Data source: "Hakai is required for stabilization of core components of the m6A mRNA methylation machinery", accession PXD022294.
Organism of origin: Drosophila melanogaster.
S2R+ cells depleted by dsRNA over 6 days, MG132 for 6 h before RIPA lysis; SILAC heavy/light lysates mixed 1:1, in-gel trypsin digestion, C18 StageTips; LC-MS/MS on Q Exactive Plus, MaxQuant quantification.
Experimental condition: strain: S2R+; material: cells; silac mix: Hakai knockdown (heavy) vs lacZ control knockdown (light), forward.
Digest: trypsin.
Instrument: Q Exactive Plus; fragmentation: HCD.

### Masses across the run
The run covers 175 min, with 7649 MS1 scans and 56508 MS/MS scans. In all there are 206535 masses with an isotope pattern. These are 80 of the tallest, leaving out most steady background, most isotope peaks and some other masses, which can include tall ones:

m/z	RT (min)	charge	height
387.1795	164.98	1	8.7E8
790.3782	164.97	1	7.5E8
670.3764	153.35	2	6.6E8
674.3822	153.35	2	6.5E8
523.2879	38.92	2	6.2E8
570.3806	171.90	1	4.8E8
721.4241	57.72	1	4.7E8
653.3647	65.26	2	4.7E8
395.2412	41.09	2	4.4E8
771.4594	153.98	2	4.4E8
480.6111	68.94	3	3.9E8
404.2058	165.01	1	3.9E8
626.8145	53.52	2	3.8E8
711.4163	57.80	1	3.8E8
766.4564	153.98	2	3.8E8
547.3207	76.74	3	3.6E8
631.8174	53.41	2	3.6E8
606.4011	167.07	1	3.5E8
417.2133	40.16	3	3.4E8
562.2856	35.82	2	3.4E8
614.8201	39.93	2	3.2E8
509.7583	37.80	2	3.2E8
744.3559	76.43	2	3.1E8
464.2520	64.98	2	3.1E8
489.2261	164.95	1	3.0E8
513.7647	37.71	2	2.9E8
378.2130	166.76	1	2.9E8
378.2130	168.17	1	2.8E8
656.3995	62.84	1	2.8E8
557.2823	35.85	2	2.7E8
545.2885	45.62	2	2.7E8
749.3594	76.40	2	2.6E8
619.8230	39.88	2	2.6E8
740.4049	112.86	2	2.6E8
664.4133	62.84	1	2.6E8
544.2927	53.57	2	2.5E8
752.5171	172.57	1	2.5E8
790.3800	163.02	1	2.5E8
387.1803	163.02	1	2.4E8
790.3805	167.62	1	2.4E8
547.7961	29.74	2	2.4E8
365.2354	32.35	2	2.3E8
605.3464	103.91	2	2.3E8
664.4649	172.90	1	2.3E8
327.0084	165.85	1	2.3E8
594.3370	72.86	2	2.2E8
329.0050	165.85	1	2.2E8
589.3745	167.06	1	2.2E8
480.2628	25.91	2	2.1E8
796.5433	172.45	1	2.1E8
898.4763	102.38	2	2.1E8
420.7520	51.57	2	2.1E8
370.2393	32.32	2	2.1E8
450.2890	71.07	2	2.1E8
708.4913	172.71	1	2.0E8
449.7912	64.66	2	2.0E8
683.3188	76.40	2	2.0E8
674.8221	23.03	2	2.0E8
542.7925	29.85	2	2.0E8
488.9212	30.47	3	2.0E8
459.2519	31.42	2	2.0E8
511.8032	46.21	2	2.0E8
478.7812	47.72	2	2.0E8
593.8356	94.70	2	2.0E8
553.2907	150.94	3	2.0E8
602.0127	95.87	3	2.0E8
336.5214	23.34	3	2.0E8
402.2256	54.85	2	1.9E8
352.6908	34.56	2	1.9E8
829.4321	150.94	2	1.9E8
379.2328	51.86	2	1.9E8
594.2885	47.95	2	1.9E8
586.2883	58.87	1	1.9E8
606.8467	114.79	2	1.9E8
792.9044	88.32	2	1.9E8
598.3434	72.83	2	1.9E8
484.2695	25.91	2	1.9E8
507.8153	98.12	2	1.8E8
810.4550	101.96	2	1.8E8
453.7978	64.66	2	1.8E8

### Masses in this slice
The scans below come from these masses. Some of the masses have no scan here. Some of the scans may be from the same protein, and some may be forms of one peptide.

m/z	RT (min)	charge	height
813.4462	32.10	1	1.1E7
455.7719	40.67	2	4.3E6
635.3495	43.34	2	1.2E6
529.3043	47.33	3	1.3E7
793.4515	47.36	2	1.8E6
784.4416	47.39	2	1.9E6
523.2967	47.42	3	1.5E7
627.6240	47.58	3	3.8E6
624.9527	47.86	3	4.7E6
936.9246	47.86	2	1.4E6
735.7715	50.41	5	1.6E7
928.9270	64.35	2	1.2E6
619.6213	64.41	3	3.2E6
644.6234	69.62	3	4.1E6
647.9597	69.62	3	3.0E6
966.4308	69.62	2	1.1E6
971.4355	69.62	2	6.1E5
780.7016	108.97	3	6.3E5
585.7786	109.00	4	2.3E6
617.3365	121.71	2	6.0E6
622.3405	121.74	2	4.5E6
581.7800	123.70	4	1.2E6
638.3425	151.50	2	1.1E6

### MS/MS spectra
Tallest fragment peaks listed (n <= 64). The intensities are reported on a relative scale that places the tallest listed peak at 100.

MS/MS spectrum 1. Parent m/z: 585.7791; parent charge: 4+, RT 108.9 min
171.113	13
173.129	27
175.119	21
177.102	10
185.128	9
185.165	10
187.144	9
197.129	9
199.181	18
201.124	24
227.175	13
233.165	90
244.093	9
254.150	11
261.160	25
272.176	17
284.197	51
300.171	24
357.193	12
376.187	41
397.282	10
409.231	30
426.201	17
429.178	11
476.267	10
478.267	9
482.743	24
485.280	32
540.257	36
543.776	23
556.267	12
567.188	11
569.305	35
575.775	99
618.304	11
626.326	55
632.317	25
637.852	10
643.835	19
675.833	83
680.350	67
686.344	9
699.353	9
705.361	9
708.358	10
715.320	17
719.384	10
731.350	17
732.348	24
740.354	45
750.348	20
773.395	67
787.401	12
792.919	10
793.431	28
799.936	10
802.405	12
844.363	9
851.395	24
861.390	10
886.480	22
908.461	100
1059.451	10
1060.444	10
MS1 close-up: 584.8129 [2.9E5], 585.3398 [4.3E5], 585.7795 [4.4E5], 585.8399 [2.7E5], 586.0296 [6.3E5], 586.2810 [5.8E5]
Interpretation: LWGFNNEESIADITGHM(+15.99)PHR
Est. probability: 99%
Alternatives: none in contention
Source protein: SD09427p (U4-U6-60K, Q9VVI0)
Peak annotations: [(175.12, "y1+"), (409.23, "y3+"), (556.27, "y4+"), (750.35, "y6+"), (851.40, "y7+"), (426.20, "y7++"), (482.74, "y8++"), (540.26, "y9++"), (575.78, "y10++"), (632.32, "y11++"), (675.83, "y12++"), (740.35, "y13++"), (300.17, "b2+"), (357.19, "b3+"), (618.30, "b5+"), (732.35, "b6+"), (861.39, "b7+"), (686.34, "y6-CH4SO+"), (787.40, "y7-CH4SO+"), (543.78, "y10-CH4SO++"), (643.84, "y12-CH4SO++"), (708.36, "y13-CH4SO++"), (731.35, "y13-H2O++"), (715.32, "b6-NH3+"), (844.36, "b7-NH3+"), (1059.45, "b9-H2O+"), (1060.44, "b9-NH3+"), (272.18, "a2+")]

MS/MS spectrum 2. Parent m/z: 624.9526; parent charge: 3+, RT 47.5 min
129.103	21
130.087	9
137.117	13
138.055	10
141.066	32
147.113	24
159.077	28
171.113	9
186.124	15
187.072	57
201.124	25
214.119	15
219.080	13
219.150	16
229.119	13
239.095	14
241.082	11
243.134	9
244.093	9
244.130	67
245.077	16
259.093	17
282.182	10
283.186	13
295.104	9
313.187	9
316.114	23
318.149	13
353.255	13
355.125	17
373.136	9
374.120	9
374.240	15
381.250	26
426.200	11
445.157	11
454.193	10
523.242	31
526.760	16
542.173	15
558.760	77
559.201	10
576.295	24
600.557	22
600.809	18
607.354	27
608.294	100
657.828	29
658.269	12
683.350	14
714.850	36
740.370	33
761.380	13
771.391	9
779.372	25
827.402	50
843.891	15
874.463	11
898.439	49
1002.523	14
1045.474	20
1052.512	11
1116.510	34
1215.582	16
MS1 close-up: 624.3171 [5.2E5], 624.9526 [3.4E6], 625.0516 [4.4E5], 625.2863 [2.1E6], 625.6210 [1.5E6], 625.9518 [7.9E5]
Interpretation: ADEENVVAM(+15.99)ASGGHDGAVK
Est. probability: 99%
Alternatives: none in contention
Source protein: SD09427p (U4-U6-60K, Q9VVI0)
Peak annotations: [(147.11, "y1+"), (374.24, "y4+"), (683.35, "y7+"), (740.37, "y8+"), (827.40, "y9+"), (898.44, "y10+"), (1045.47, "y11+"), (523.24, "y11++"), (1116.51, "y12+"), (558.76, "y12++"), (1215.58, "y13+"), (608.29, "y13++"), (657.83, "y14++"), (714.85, "y15++"), (779.37, "y16++"), (843.89, "y17++"), (187.07, "b2+"), (316.11, "b3+"), (445.16, "b4+"), (559.20, "b5+"), (658.27, "b6+"), (129.10, "y1-H2O+"), (130.09, "y1-NH3+"), (1052.51, "y12-CH4SO+"), (526.76, "y12-CH4SO++"), (576.30, "y13-CH4SO++"), (542.17, "b5-NH3+"), (159.08, "a2+"), (171.11, "internal-VA"), (186.12, "internal-NV-CO"), (214.12, "internal-NV"), (219.08, "internal-AM(+15.99)"), (241.08, "internal-EE-H2O"), (244.09, "internal-EN"), (245.08, "internal-DE"), (259.09, "internal-EE"), (313.19, "internal-NVV"), (318.15, "internal-VAM(+15.99)"), (355.13, "internal-EEN-H2O"), (373.14, "internal-EEN"), (374.12, "internal-DEE")]

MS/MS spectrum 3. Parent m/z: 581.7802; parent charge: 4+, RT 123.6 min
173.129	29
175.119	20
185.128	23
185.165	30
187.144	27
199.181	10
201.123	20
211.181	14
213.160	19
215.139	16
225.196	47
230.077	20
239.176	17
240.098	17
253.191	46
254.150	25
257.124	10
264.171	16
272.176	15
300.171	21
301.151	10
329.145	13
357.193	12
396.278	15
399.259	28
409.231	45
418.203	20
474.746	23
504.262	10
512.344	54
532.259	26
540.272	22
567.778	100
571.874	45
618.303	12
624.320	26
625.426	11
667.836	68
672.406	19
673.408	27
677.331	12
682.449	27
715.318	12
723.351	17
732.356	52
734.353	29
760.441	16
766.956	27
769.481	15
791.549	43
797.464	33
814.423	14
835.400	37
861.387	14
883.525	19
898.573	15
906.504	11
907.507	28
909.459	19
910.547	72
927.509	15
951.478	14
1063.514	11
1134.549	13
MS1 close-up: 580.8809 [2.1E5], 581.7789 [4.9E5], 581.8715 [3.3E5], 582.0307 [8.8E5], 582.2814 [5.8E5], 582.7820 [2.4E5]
Against scan 1, this peptide measures about 16.00 Da lighter. Recurring here: that scan's b2+, b3+, b5+, b7+, y1+ and y3+. Moved by the same mass, divided by the ion's charge: that scan's y4+ to 540.27, y6+ to 734.35, y7+ to 835.40, y7++ to 418.20, y8++ to 474.75.
Interpretation: LWGFNNEESIADITGHMPHR
Est. probability: 99%
Alternatives: none in contention
Source protein: SD09427p (U4-U6-60K, Q9VVI0)
Peak annotations: [(175.12, "y1+"), (409.23, "y3+"), (540.27, "y4+"), (677.33, "y5+"), (734.35, "y6+"), (835.40, "y7+"), (418.20, "y7++"), (474.75, "y8++"), (1063.51, "y9+"), (532.26, "y9++"), (1134.55, "y10+"), (567.78, "y10++"), (624.32, "y11++"), (667.84, "y12++"), (300.17, "b2+"), (357.19, "b3+"), (504.26, "b4+"), (618.30, "b5+"), (861.39, "b7+"), (723.35, "y13-H2O++"), (715.32, "b6-NH3+"), (272.18, "a2+")]

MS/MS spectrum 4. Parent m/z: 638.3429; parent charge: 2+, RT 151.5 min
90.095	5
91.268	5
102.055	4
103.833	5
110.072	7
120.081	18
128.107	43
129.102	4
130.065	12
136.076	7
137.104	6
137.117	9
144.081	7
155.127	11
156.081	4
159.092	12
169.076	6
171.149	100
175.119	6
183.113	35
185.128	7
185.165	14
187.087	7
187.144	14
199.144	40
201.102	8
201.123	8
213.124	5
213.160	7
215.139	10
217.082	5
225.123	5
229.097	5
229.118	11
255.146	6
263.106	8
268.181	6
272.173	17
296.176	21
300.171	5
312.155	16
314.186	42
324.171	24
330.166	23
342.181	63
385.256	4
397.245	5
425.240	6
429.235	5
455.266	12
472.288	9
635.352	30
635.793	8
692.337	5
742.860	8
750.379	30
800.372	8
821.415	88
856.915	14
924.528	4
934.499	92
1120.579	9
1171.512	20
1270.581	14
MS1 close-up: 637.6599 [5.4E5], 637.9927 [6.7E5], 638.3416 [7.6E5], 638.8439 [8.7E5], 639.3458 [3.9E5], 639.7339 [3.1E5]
Interpretation: (+42.01)-LWLADYSLPR
Est. probability: 80%
Alternatives: none in contention
Source protein: SD09427p (U4-U6-60K, Q9VVI0), if the peptide is right
Peak annotations: [(175.12, "y1+"), (272.17, "y2+"), (385.26, "y3+"), (472.29, "y4+"), (635.35, "y5+"), (750.38, "y6+"), (821.42, "y7+"), (934.50, "y8+"), (1120.58, "y9+"), (342.18, "b2+"), (455.27, "b3+"), (255.15, "y2-NH3+"), (324.17, "b2-H2O+"), (128.11, "a1+"), (314.19, "a2+"), (183.11, "internal-SL-H2O"), (185.13, "internal-LA"), (201.12, "internal-SL"), (300.17, "internal-WL"), (136.08, "Imm-Y"), (159.09, "Imm-W")]

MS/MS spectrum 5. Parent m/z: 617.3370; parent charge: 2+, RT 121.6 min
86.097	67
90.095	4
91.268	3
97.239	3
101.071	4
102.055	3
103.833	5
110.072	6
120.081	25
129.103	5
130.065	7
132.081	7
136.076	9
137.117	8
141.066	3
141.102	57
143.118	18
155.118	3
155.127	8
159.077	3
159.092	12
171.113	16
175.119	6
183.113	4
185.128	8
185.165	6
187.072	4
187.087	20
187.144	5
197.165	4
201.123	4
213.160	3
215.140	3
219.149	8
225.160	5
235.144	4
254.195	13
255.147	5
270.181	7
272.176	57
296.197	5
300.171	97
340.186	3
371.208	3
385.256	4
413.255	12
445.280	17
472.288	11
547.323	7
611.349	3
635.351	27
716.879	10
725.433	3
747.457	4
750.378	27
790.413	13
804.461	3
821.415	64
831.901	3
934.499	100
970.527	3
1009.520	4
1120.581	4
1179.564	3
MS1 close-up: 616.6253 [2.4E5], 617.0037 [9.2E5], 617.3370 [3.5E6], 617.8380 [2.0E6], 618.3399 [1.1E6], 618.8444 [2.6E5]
Interpretation: LWLADYSLPR
Est. probability: 99%
Alternatives: none in contention
Source protein: SD09427p (U4-U6-60K, Q9VVI0)
Peak annotations: [(175.12, "y1+"), (385.26, "y3+"), (472.29, "y4+"), (635.35, "y5+"), (750.38, "y6+"), (821.42, "y7+"), (934.50, "y8+"), (1120.58, "y9+"), (300.17, "b2+"), (413.26, "b3+"), (255.15, "y2-NH3+"), (159.08, "internal-AD-CO"), (183.11, "internal-SL-H2O"), (185.13, "internal-LA"), (187.07, "internal-AD"), (201.12, "internal-SL"), (371.21, "internal-WLA"), (86.10, "Imm-L/I"), (136.08, "Imm-Y"), (159.09, "Imm-W")]

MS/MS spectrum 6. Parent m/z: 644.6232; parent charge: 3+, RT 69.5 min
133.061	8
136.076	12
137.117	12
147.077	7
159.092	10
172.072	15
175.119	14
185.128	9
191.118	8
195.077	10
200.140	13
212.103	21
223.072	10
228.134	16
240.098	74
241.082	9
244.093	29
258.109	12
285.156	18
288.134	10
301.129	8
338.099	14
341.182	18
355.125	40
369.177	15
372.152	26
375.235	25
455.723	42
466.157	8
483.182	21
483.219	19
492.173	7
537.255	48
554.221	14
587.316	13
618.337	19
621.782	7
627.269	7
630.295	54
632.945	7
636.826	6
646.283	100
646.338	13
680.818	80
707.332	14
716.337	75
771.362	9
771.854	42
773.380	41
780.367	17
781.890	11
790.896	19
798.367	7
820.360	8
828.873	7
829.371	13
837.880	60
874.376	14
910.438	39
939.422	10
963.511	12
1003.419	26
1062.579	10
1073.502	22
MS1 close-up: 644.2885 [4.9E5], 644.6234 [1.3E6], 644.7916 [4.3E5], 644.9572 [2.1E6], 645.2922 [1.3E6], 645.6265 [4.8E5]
Interpretation: EQDQATWYHEGPDSLR
Est. probability: 99%
Alternatives: none in contention
Source protein: SD09427p (U4-U6-60K, Q9VVI0)
Peak annotations: [(175.12, "y1+"), (375.24, "y3+"), (587.32, "y5+"), (773.38, "y7+"), (910.44, "y8+"), (455.72, "y8++"), (1073.50, "y9+"), (537.26, "y9++"), (630.30, "y10++"), (680.82, "y11++"), (716.34, "y12++"), (780.37, "y13++"), (837.88, "y14++"), (258.11, "b2+"), (285.16, "y5-H2O++"), (621.78, "y10-NH3++"), (707.33, "y12-H2O++"), (771.36, "y13-H2O++"), (771.85, "y13-NH3++"), (828.87, "y14-H2O++"), (829.37, "y14-NH3++"), (240.10, "b2-H2O+"), (241.08, "b2-NH3+"), (355.13, "b3-H2O+"), (483.18, "b4-H2O+"), (554.22, "b5-H2O+"), (244.09, "internal-QD"), (288.13, "internal-TW"), (301.13, "internal-YH"), (372.15, "internal-QDQ"), (136.08, "Imm-Y"), (159.09, "Imm-W")]

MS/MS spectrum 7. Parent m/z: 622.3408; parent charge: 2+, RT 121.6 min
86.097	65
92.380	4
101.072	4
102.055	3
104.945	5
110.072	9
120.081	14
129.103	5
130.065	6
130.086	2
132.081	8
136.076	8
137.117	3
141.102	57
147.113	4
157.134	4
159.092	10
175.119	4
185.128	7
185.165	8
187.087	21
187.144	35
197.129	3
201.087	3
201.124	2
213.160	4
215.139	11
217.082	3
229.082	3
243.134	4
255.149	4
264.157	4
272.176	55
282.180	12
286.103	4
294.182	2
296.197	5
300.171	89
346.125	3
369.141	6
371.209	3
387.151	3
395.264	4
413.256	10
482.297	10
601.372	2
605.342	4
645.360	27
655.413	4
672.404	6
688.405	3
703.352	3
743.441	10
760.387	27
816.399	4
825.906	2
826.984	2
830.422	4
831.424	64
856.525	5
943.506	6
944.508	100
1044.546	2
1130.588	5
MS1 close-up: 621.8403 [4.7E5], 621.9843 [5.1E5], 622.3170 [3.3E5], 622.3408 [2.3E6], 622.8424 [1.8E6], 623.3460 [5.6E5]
Against scan 5, the neutral mass is about 10.01 Da heavier. Recurring here: that scan's b2+ and b3+. Moved by the same mass: scan 5's y1+ to 185.13, y3+ to 395.26, y4+ to 482.30, y5+ to 645.36, y6+ to 760.39.
Interpretation: LWLADYSLPR(+10.01)
Est. probability: 99%
Alternatives: none in contention
Source protein: SD09427p (U4-U6-60K, Q9VVI0)
Peak annotations: [(185.13, "y1+"), (282.18, "y2+"), (395.26, "y3+"), (482.30, "y4+"), (645.36, "y5+"), (760.39, "y6+"), (831.42, "y7+"), (944.51, "y8+"), (1130.59, "y9+"), (300.17, "b2+"), (413.26, "b3+"), (272.18, "a2+"), (201.12, "internal-SL"), (371.21, "internal-WLA"), (86.10, "Imm-L/I"), (136.08, "Imm-Y"), (159.09, "Imm-W")]

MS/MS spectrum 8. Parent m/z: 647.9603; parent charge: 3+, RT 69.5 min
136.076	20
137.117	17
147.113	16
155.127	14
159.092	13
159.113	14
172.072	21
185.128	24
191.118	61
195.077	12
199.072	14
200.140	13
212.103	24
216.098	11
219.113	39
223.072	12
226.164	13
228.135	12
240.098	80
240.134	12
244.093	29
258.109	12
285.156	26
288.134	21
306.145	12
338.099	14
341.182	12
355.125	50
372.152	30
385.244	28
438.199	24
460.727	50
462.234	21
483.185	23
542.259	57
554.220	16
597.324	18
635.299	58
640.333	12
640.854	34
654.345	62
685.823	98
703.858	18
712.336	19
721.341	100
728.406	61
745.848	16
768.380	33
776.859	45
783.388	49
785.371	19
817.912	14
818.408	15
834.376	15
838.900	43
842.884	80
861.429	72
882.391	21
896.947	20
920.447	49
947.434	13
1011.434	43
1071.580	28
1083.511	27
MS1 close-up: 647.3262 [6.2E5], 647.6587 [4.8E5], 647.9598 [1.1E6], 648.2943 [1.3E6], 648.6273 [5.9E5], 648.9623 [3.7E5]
Against scan 6, the neutral mass is about 10.01 Da heavier. The peaks in common include scan 6's b2+. Moved by the same mass: that scan's y1+ to 185.13, y3+ to 385.24, y5+ to 597.32, y7+ to 783.39, y8+ to 920.45.
Interpretation: EQDQATWYHEGPDSLR(+10.01)
Est. probability: 99%
Alternatives: none in contention
Source protein: SD09427p (U4-U6-60K, Q9VVI0)
Peak annotations: [(185.13, "y1+"), (385.24, "y3+"), (597.32, "y5+"), (654.35, "y6+"), (783.39, "y7+"), (920.45, "y8+"), (460.73, "y8++"), (1083.51, "y9+"), (542.26, "y9++"), (635.30, "y10++"), (685.82, "y11++"), (721.34, "y12++"), (785.37, "y13++"), (842.88, "y14++"), (258.11, "b2+"), (712.34, "y12-H2O++"), (776.86, "y13-NH3++"), (834.38, "y14-NH3++"), (240.10, "b2-H2O+"), (355.13, "b3-H2O+"), (483.19, "b4-H2O+"), (554.22, "b5-H2O+"), (216.10, "internal-QD-CO"), (244.09, "internal-QD"), (288.13, "internal-TW"), (372.15, "internal-QDQ"), (136.08, "Imm-Y"), (159.09, "Imm-W")]

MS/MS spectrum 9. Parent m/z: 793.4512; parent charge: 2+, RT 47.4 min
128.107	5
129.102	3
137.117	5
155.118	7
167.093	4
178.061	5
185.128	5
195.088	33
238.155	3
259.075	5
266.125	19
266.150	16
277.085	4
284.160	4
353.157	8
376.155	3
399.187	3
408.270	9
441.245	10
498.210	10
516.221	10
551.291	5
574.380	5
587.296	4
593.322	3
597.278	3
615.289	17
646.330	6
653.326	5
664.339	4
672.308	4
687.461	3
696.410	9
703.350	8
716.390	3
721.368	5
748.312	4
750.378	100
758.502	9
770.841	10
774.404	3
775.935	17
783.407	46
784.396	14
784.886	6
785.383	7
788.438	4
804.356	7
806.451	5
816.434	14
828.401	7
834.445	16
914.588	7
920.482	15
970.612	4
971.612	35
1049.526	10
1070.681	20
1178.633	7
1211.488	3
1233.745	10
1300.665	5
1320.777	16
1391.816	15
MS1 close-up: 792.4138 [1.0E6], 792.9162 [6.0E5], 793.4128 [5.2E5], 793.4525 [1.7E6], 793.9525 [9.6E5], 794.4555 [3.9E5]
Interpretation: GHASYVGGVALR(+10.01)PGVK(+8.01)
Est. probability: 99%
Alternatives: none in contention
Source protein: SD09427p (U4-U6-60K, Q9VVI0)
Peak annotations: [(408.27, "y4+"), (574.38, "y5+"), (687.46, "y6+"), (758.50, "y7+"), (914.59, "y9+"), (971.61, "y10+"), (1070.68, "y11+"), (1233.75, "y12+"), (1320.78, "y13+"), (1391.82, "y14+"), (696.41, "y14++"), (195.09, "b2+"), (266.13, "b3+"), (353.16, "b4+"), (516.22, "b5+"), (615.29, "b6+"), (672.31, "b7+"), (828.40, "b9+"), (1178.63, "b12+"), (716.39, "b15++"), (137.12, "y1-H2O+"), (498.21, "b5-H2O+"), (597.28, "b6-H2O+"), (167.09, "a2+"), (587.30, "a6+")]

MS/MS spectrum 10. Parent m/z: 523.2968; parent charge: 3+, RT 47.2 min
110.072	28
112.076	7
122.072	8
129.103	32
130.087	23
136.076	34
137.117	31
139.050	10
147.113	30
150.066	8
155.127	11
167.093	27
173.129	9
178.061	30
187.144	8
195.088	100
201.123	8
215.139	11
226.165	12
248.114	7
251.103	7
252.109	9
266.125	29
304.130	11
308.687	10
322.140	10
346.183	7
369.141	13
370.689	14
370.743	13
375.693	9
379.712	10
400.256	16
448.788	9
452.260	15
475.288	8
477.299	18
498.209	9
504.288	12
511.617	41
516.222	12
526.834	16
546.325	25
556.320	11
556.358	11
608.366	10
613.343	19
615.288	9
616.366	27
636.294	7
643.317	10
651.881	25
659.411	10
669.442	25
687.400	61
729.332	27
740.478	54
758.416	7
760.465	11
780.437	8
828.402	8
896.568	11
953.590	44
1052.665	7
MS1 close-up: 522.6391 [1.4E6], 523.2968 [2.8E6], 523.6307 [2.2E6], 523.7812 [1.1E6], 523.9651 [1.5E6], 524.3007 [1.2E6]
Relative to scan 9, the neutral mass is about 18.02 Da lighter. Recurring here: scan 9's b2+, b3+, b5+, b6+ and b9+. Moved by the same mass: that scan's y5+ to 556.36, y6+ to 669.44, y7+ to 740.48, y9+ to 896.57, y10+ to 953.59.
Interpretation: GHASYVGGVALRPGVK
Est. probability: 99%
Alternatives: none in contention
Source protein: SD09427p (U4-U6-60K, Q9VVI0)
Peak annotations: [(147.11, "y1+"), (400.26, "y4+"), (556.36, "y5+"), (669.44, "y6+"), (740.48, "y7+"), (370.74, "y7++"), (896.57, "y9+"), (448.79, "y9++"), (953.59, "y10+"), (477.30, "y10++"), (1052.67, "y11+"), (526.83, "y11++"), (608.37, "y12++"), (651.88, "y13++"), (687.40, "y14++"), (504.29, "y15+++"), (195.09, "b2+"), (266.13, "b3+"), (516.22, "b5+"), (615.29, "b6+"), (729.33, "b8+"), (828.40, "b9+"), (129.10, "y1-H2O+"), (130.09, "y1-NH3+"), (248.11, "b3-H2O+"), (498.21, "b5-H2O+"), (167.09, "a2+"), (251.10, "internal-SY"), (304.13, "internal-ASY-H2O"), (322.14, "internal-ASY"), (110.07, "Imm-H"), (136.08, "Imm-Y")]

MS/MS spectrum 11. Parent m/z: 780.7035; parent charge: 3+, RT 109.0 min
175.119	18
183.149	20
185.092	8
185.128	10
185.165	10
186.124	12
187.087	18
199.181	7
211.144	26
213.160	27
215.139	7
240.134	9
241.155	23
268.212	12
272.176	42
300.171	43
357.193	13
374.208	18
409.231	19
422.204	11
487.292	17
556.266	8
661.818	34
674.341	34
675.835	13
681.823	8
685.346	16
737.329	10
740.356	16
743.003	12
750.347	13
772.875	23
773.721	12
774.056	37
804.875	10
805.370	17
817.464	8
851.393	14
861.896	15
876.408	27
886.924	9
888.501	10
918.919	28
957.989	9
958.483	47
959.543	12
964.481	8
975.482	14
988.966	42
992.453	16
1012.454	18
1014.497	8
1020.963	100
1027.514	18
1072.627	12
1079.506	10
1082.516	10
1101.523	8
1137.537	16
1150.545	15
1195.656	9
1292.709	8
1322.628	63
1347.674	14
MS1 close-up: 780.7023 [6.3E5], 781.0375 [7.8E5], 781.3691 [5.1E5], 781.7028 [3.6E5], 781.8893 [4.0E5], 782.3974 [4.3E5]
Same neutral mass as scan 1, at another charge and at about the same time. The peaks in common include that scan's b3+, y1+, y3+, y4+, y6+, y7+, y12++ and y13++.
Interpretation: LWGFNNEESIADITGHM(+15.99)PHR
Est. probability: 99%
Alternatives: none in contention
Source protein: SD09427p (U4-U6-60K, Q9VVI0)
Peak annotations: [(175.12, "y1+"), (409.23, "y3+"), (556.27, "y4+"), (750.35, "y6+"), (851.39, "y7+"), (964.48, "y8+"), (1079.51, "y9+"), (1150.55, "y10+"), (675.84, "y12++"), (740.36, "y13++"), (804.88, "y14++"), (861.90, "y15++"), (918.92, "y16++"), (992.45, "y17++"), (1020.96, "y18++"), (743.00, "y19+++"), (300.17, "b2+"), (357.19, "b3+"), (772.88, "y14-CH4SO++"), (886.92, "y16-CH4SO++"), (988.97, "y18-CH4SO++"), (1012.45, "y18-NH3++"), (272.18, "a2+"), (805.37, "y14++ isotope")]

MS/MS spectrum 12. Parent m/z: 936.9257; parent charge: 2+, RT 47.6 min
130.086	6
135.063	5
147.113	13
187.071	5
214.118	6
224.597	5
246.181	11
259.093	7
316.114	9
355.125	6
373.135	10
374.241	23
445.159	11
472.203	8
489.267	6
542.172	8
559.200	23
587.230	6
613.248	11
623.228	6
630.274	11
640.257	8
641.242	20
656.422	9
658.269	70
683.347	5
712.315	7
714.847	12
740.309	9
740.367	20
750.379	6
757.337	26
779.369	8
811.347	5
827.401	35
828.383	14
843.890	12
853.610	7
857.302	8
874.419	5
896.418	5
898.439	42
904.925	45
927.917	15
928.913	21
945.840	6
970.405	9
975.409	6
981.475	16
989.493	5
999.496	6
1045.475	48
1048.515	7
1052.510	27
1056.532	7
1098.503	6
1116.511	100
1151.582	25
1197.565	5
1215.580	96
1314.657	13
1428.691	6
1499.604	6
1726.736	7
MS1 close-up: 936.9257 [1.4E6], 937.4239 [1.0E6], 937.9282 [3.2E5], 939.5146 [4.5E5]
Same neutral mass as scan 2, at another charge and at about the same time. Recurring here: scan 2's y9+, y10+, y11+, y12+, y13+, y15++, y16++ and y17++.
Interpretation: ADEENVVAM(+15.99)ASGGHDGAVK
Est. probability: 99%
Alternatives: none in contention
Source protein: SD09427p (U4-U6-60K, Q9VVI0)
Peak annotations: [(147.11, "y1+"), (246.18, "y2+"), (374.24, "y4+"), (489.27, "y5+"), (683.35, "y7+"), (740.37, "y8+"), (827.40, "y9+"), (898.44, "y10+"), (1045.48, "y11+"), (1116.51, "y12+"), (1215.58, "y13+"), (1314.66, "y14+"), (1428.69, "y15+"), (714.85, "y15++"), (779.37, "y16++"), (843.89, "y17++"), (187.07, "b2+"), (316.11, "b3+"), (445.16, "b4+"), (559.20, "b5+"), (658.27, "b6+"), (757.34, "b7+"), (975.41, "b9+"), (1499.60, "b15+"), (1726.74, "b18+"), (130.09, "y1-NH3+"), (981.48, "y11-CH4SO+"), (1052.51, "y12-CH4SO+"), (1098.50, "y12-H2O+"), (1151.58, "y13-CH4SO+"), (1197.57, "y13-H2O+"), (542.17, "b5-NH3+"), (640.26, "b6-H2O+"), (641.24, "b6-NH3+"), (740.31, "b7-NH3+"), (811.35, "b8-NH3+"), (630.27, "a6+"), (904.93, "p-CH4SO++"), (927.92, "p-H2O++"), (214.12, "internal-NV"), (259.09, "internal-EE"), (355.13, "internal-EEN-H2O"), (373.14, "internal-EEN"), (472.20, "internal-EENV")]

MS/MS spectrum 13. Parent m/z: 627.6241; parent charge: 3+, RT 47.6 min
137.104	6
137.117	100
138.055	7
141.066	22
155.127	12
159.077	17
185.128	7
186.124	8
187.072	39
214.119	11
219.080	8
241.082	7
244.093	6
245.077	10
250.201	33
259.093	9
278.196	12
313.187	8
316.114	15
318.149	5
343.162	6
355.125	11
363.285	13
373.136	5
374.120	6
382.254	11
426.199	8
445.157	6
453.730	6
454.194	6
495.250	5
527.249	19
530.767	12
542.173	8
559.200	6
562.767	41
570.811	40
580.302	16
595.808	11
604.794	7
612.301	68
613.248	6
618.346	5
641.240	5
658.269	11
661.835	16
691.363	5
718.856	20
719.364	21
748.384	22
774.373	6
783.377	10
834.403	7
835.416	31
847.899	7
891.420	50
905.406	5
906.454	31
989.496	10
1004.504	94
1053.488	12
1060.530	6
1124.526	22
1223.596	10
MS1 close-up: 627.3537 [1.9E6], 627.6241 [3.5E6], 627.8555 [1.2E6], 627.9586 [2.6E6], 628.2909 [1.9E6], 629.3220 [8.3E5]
Relative to scan 12, the neutral mass is about 8.01 Da heavier. Recurring here: scan 12's b2+, b3+, b4+, b5+ and b6+. Moved by the same mass: scan 12's y1+ to 155.13, y4+ to 382.25, y7+ to 691.36, y8+ to 748.38, y9+ to 835.42.
Interpretation: ADEENVVAM(+15.99)ASGGHDGAVK(+8.01)
Est. probability: 99%
Alternatives: none in contention
Source protein: SD09427p (U4-U6-60K, Q9VVI0)
Peak annotations: [(155.13, "y1+"), (382.25, "y4+"), (691.36, "y7+"), (748.38, "y8+"), (835.42, "y9+"), (906.45, "y10+"), (453.73, "y10++"), (1053.49, "y11+"), (527.25, "y11++"), (1124.53, "y12+"), (562.77, "y12++"), (1223.60, "y13+"), (612.30, "y13++"), (661.84, "y14++"), (718.86, "y15++"), (783.38, "y16++"), (847.90, "y17++"), (905.41, "y18++"), (187.07, "b2+"), (316.11, "b3+"), (445.16, "b4+"), (559.20, "b5+"), (658.27, "b6+"), (137.12, "y1-H2O+"), (989.50, "y11-CH4SO+"), (495.25, "y11-CH4SO++"), (1060.53, "y12-CH4SO+"), (530.77, "y12-CH4SO++"), (580.30, "y13-CH4SO++"), (774.37, "y16-H2O++"), (542.17, "b5-NH3+"), (641.24, "b6-NH3+"), (159.08, "a2+"), (186.12, "internal-NV-CO"), (214.12, "internal-NV"), (219.08, "internal-AM(+15.99)"), (241.08, "internal-EE-H2O"), (244.09, "internal-EN"), (245.08, "internal-DE"), (259.09, "internal-EE"), (313.19, "internal-NVV"), (318.15, "internal-VAM(+15.99)"), (343.16, "internal-ENV"), (355.13, "internal-EEN-H2O"), (373.14, "internal-EEN"), (374.12, "internal-DEE"), (719.36, "y15++ isotope")]

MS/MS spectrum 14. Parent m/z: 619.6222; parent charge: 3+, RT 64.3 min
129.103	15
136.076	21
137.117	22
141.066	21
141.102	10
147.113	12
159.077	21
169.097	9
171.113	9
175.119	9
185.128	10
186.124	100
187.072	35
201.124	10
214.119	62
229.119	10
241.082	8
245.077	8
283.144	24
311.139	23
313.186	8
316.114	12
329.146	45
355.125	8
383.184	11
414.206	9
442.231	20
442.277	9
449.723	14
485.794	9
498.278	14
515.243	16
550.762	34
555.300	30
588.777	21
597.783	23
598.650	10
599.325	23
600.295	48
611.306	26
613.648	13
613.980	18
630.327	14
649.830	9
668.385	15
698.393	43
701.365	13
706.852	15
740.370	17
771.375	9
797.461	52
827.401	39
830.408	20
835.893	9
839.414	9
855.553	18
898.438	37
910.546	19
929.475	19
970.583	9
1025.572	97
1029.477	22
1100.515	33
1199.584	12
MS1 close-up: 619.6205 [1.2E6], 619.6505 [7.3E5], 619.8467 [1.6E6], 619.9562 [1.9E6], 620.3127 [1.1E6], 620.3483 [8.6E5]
Compared with scan 2, this peptide measures about 15.99 Da lighter. Shared peaks include scan 2's b2+, b3+, y1+, y8+, y9+ and y10+. Moved by the same mass, divided by the ion's charge: that scan's y11+ to 1029.48, y11++ to 515.24, y12+ to 1100.52, y12++ to 550.76, y13+ to 1199.58.
Interpretation: ADEENVVAMASGGHDGAVK
Est. probability: 99%
Alternatives: none in contention
Source protein: SD09427p (U4-U6-60K, Q9VVI0)
Peak annotations: [(147.11, "y1+"), (740.37, "y8+"), (827.40, "y9+"), (414.21, "y9++"), (898.44, "y10+"), (449.72, "y10++"), (1029.48, "y11+"), (515.24, "y11++"), (1100.52, "y12+"), (550.76, "y12++"), (1199.58, "y13+"), (600.30, "y13++"), (649.83, "y14++"), (706.85, "y15++"), (771.38, "y16++"), (835.89, "y17++"), (187.07, "b2+"), (316.11, "b3+"), (129.10, "y1-H2O+"), (159.08, "a2+"), (313.19, "internal-NVV"), (442.23, "internal-ENVV")]

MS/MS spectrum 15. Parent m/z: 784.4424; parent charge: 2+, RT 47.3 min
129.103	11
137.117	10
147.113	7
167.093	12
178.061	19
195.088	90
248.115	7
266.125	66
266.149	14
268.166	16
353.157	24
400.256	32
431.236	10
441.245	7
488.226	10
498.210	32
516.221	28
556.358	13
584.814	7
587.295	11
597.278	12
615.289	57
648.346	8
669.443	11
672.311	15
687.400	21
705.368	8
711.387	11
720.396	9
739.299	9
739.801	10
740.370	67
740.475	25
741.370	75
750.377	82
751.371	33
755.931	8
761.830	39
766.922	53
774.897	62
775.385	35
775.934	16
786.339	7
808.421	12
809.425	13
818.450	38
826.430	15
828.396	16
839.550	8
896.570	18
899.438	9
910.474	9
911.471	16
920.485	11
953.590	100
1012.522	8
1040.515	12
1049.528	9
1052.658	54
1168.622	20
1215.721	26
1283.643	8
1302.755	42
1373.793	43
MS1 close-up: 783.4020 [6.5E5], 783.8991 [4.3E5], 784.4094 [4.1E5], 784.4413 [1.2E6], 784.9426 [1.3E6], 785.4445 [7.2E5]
The same neutral mass as scan 10, in a different charge state and at about the same time. The peaks in common include scan 10's y4+, y5+, y6+, y7+, y9+, y10+, y11+ and y14++.
Interpretation: GHASYVGGVALRPGVK
Est. probability: 99%
Alternatives: none in contention
Source protein: SD09427p (U4-U6-60K, Q9VVI0)
Peak annotations: [(147.11, "y1+"), (400.26, "y4+"), (556.36, "y5+"), (669.44, "y6+"), (740.48, "y7+"), (839.55, "y8+"), (896.57, "y9+"), (953.59, "y10+"), (1052.66, "y11+"), (1215.72, "y12+"), (1302.76, "y13+"), (1373.79, "y14+"), (687.40, "y14++"), (755.93, "y15++"), (195.09, "b2+"), (266.13, "b3+"), (353.16, "b4+"), (516.22, "b5+"), (615.29, "b6+"), (672.31, "b7+"), (828.40, "b9+"), (899.44, "b10+"), (1012.52, "b11+"), (1168.62, "b12+"), (584.81, "b12++"), (711.39, "b15++"), (129.10, "y1-H2O+"), (248.12, "b3-H2O+"), (498.21, "b5-H2O+"), (597.28, "b6-H2O+"), (167.09, "a2+"), (488.23, "a5+"), (587.30, "a6+"), (775.93, "p-NH3++")]

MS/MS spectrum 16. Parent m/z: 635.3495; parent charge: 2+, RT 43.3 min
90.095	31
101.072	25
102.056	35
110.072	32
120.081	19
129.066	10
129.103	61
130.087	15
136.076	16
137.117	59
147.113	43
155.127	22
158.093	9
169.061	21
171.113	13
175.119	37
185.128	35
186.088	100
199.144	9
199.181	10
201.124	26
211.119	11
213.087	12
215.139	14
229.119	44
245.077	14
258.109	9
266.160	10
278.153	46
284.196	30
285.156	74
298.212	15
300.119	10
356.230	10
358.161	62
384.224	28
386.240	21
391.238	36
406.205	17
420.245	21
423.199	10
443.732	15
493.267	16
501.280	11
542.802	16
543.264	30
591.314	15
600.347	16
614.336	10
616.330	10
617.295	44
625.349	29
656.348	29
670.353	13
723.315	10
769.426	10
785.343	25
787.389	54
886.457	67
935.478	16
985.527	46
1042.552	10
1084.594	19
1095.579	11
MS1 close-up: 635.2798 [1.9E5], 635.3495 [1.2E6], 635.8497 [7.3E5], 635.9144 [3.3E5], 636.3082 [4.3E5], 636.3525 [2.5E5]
Interpretation: AREALEVPSAAR
Est. probability: 90%
Alternatives: none in contention
Source protein: SD09427p (U4-U6-60K, Q9VVI0)
Peak annotations: [(175.12, "y1+"), (501.28, "y5+"), (600.35, "y6+"), (1042.55, "y10+"), (670.35, "b6+"), (769.43, "b7+"), (1095.58, "b11+"), (158.09, "y1-NH3+"), (591.31, "y11-NH3++"), (211.12, "b2-NH3+"), (102.06, "Imm-E")]
Probable co-eluting peptide: GQVVVMIHSGSR/2 at m/z 635.34, with b2+ 186.09, b3+ 285.16, b4+ 384.22, y4+ 406.21, y5+ 543.26, b6+ 614.34, y6+ 656.35, y7+ 787.39, y8+ 886.46, y9+ 985.53, y10+ 1084.59

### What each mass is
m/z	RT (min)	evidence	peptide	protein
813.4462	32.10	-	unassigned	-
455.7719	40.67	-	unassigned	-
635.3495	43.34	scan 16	AREALEVPSAAR	U4-U6-60K
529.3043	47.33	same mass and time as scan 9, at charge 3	GHASYVGGVALR(+10.01)PGVK(+8.01)	U4-U6-60K
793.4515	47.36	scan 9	GHASYVGGVALR(+10.01)PGVK(+8.01)	U4-U6-60K
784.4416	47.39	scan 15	GHASYVGGVALRPGVK	U4-U6-60K
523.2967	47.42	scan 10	GHASYVGGVALRPGVK	U4-U6-60K
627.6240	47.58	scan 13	ADEENVVAM(+15.99)ASGGHDGAVK(+8.01)	U4-U6-60K
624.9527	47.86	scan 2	ADEENVVAM(+15.99)ASGGHDGAVK	U4-U6-60K
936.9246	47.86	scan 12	ADEENVVAM(+15.99)ASGGHDGAVK	U4-U6-60K
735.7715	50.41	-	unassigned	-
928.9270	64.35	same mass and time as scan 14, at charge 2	ADEENVVAMASGGHDGAVK	U4-U6-60K
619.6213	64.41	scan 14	ADEENVVAMASGGHDGAVK	U4-U6-60K
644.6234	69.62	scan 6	EQDQATWYHEGPDSLR	U4-U6-60K
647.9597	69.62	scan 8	EQDQATWYHEGPDSLR(+10.01)	U4-U6-60K
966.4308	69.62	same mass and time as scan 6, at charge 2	EQDQATWYHEGPDSLR	U4-U6-60K
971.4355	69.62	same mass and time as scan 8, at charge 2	EQDQATWYHEGPDSLR(+10.01)	U4-U6-60K
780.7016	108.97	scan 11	LWGFNNEESIADITGHM(+15.99)PHR	U4-U6-60K
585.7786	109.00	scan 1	LWGFNNEESIADITGHM(+15.99)PHR	U4-U6-60K
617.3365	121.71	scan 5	LWLADYSLPR	U4-U6-60K
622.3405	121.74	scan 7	LWLADYSLPR(+10.01)	U4-U6-60K
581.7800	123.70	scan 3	LWGFNNEESIADITGHMPHR	U4-U6-60K
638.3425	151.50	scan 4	(+42.01)-LWLADYSLPR (uncertain)	U4-U6-60K, if the peptide is right

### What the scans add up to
- Scans 1, 2, 3, 5, 6, 7, 8, 9, 10, 11, 12, 13, 14, 15 and 16: 6 peptides of SD09427p (U4-U6-60K, Q9VVI0). These scans cover residues 190-205, 209-218, 226-237 and 301-355 of its 553 residues. Scan 4 may belong here too.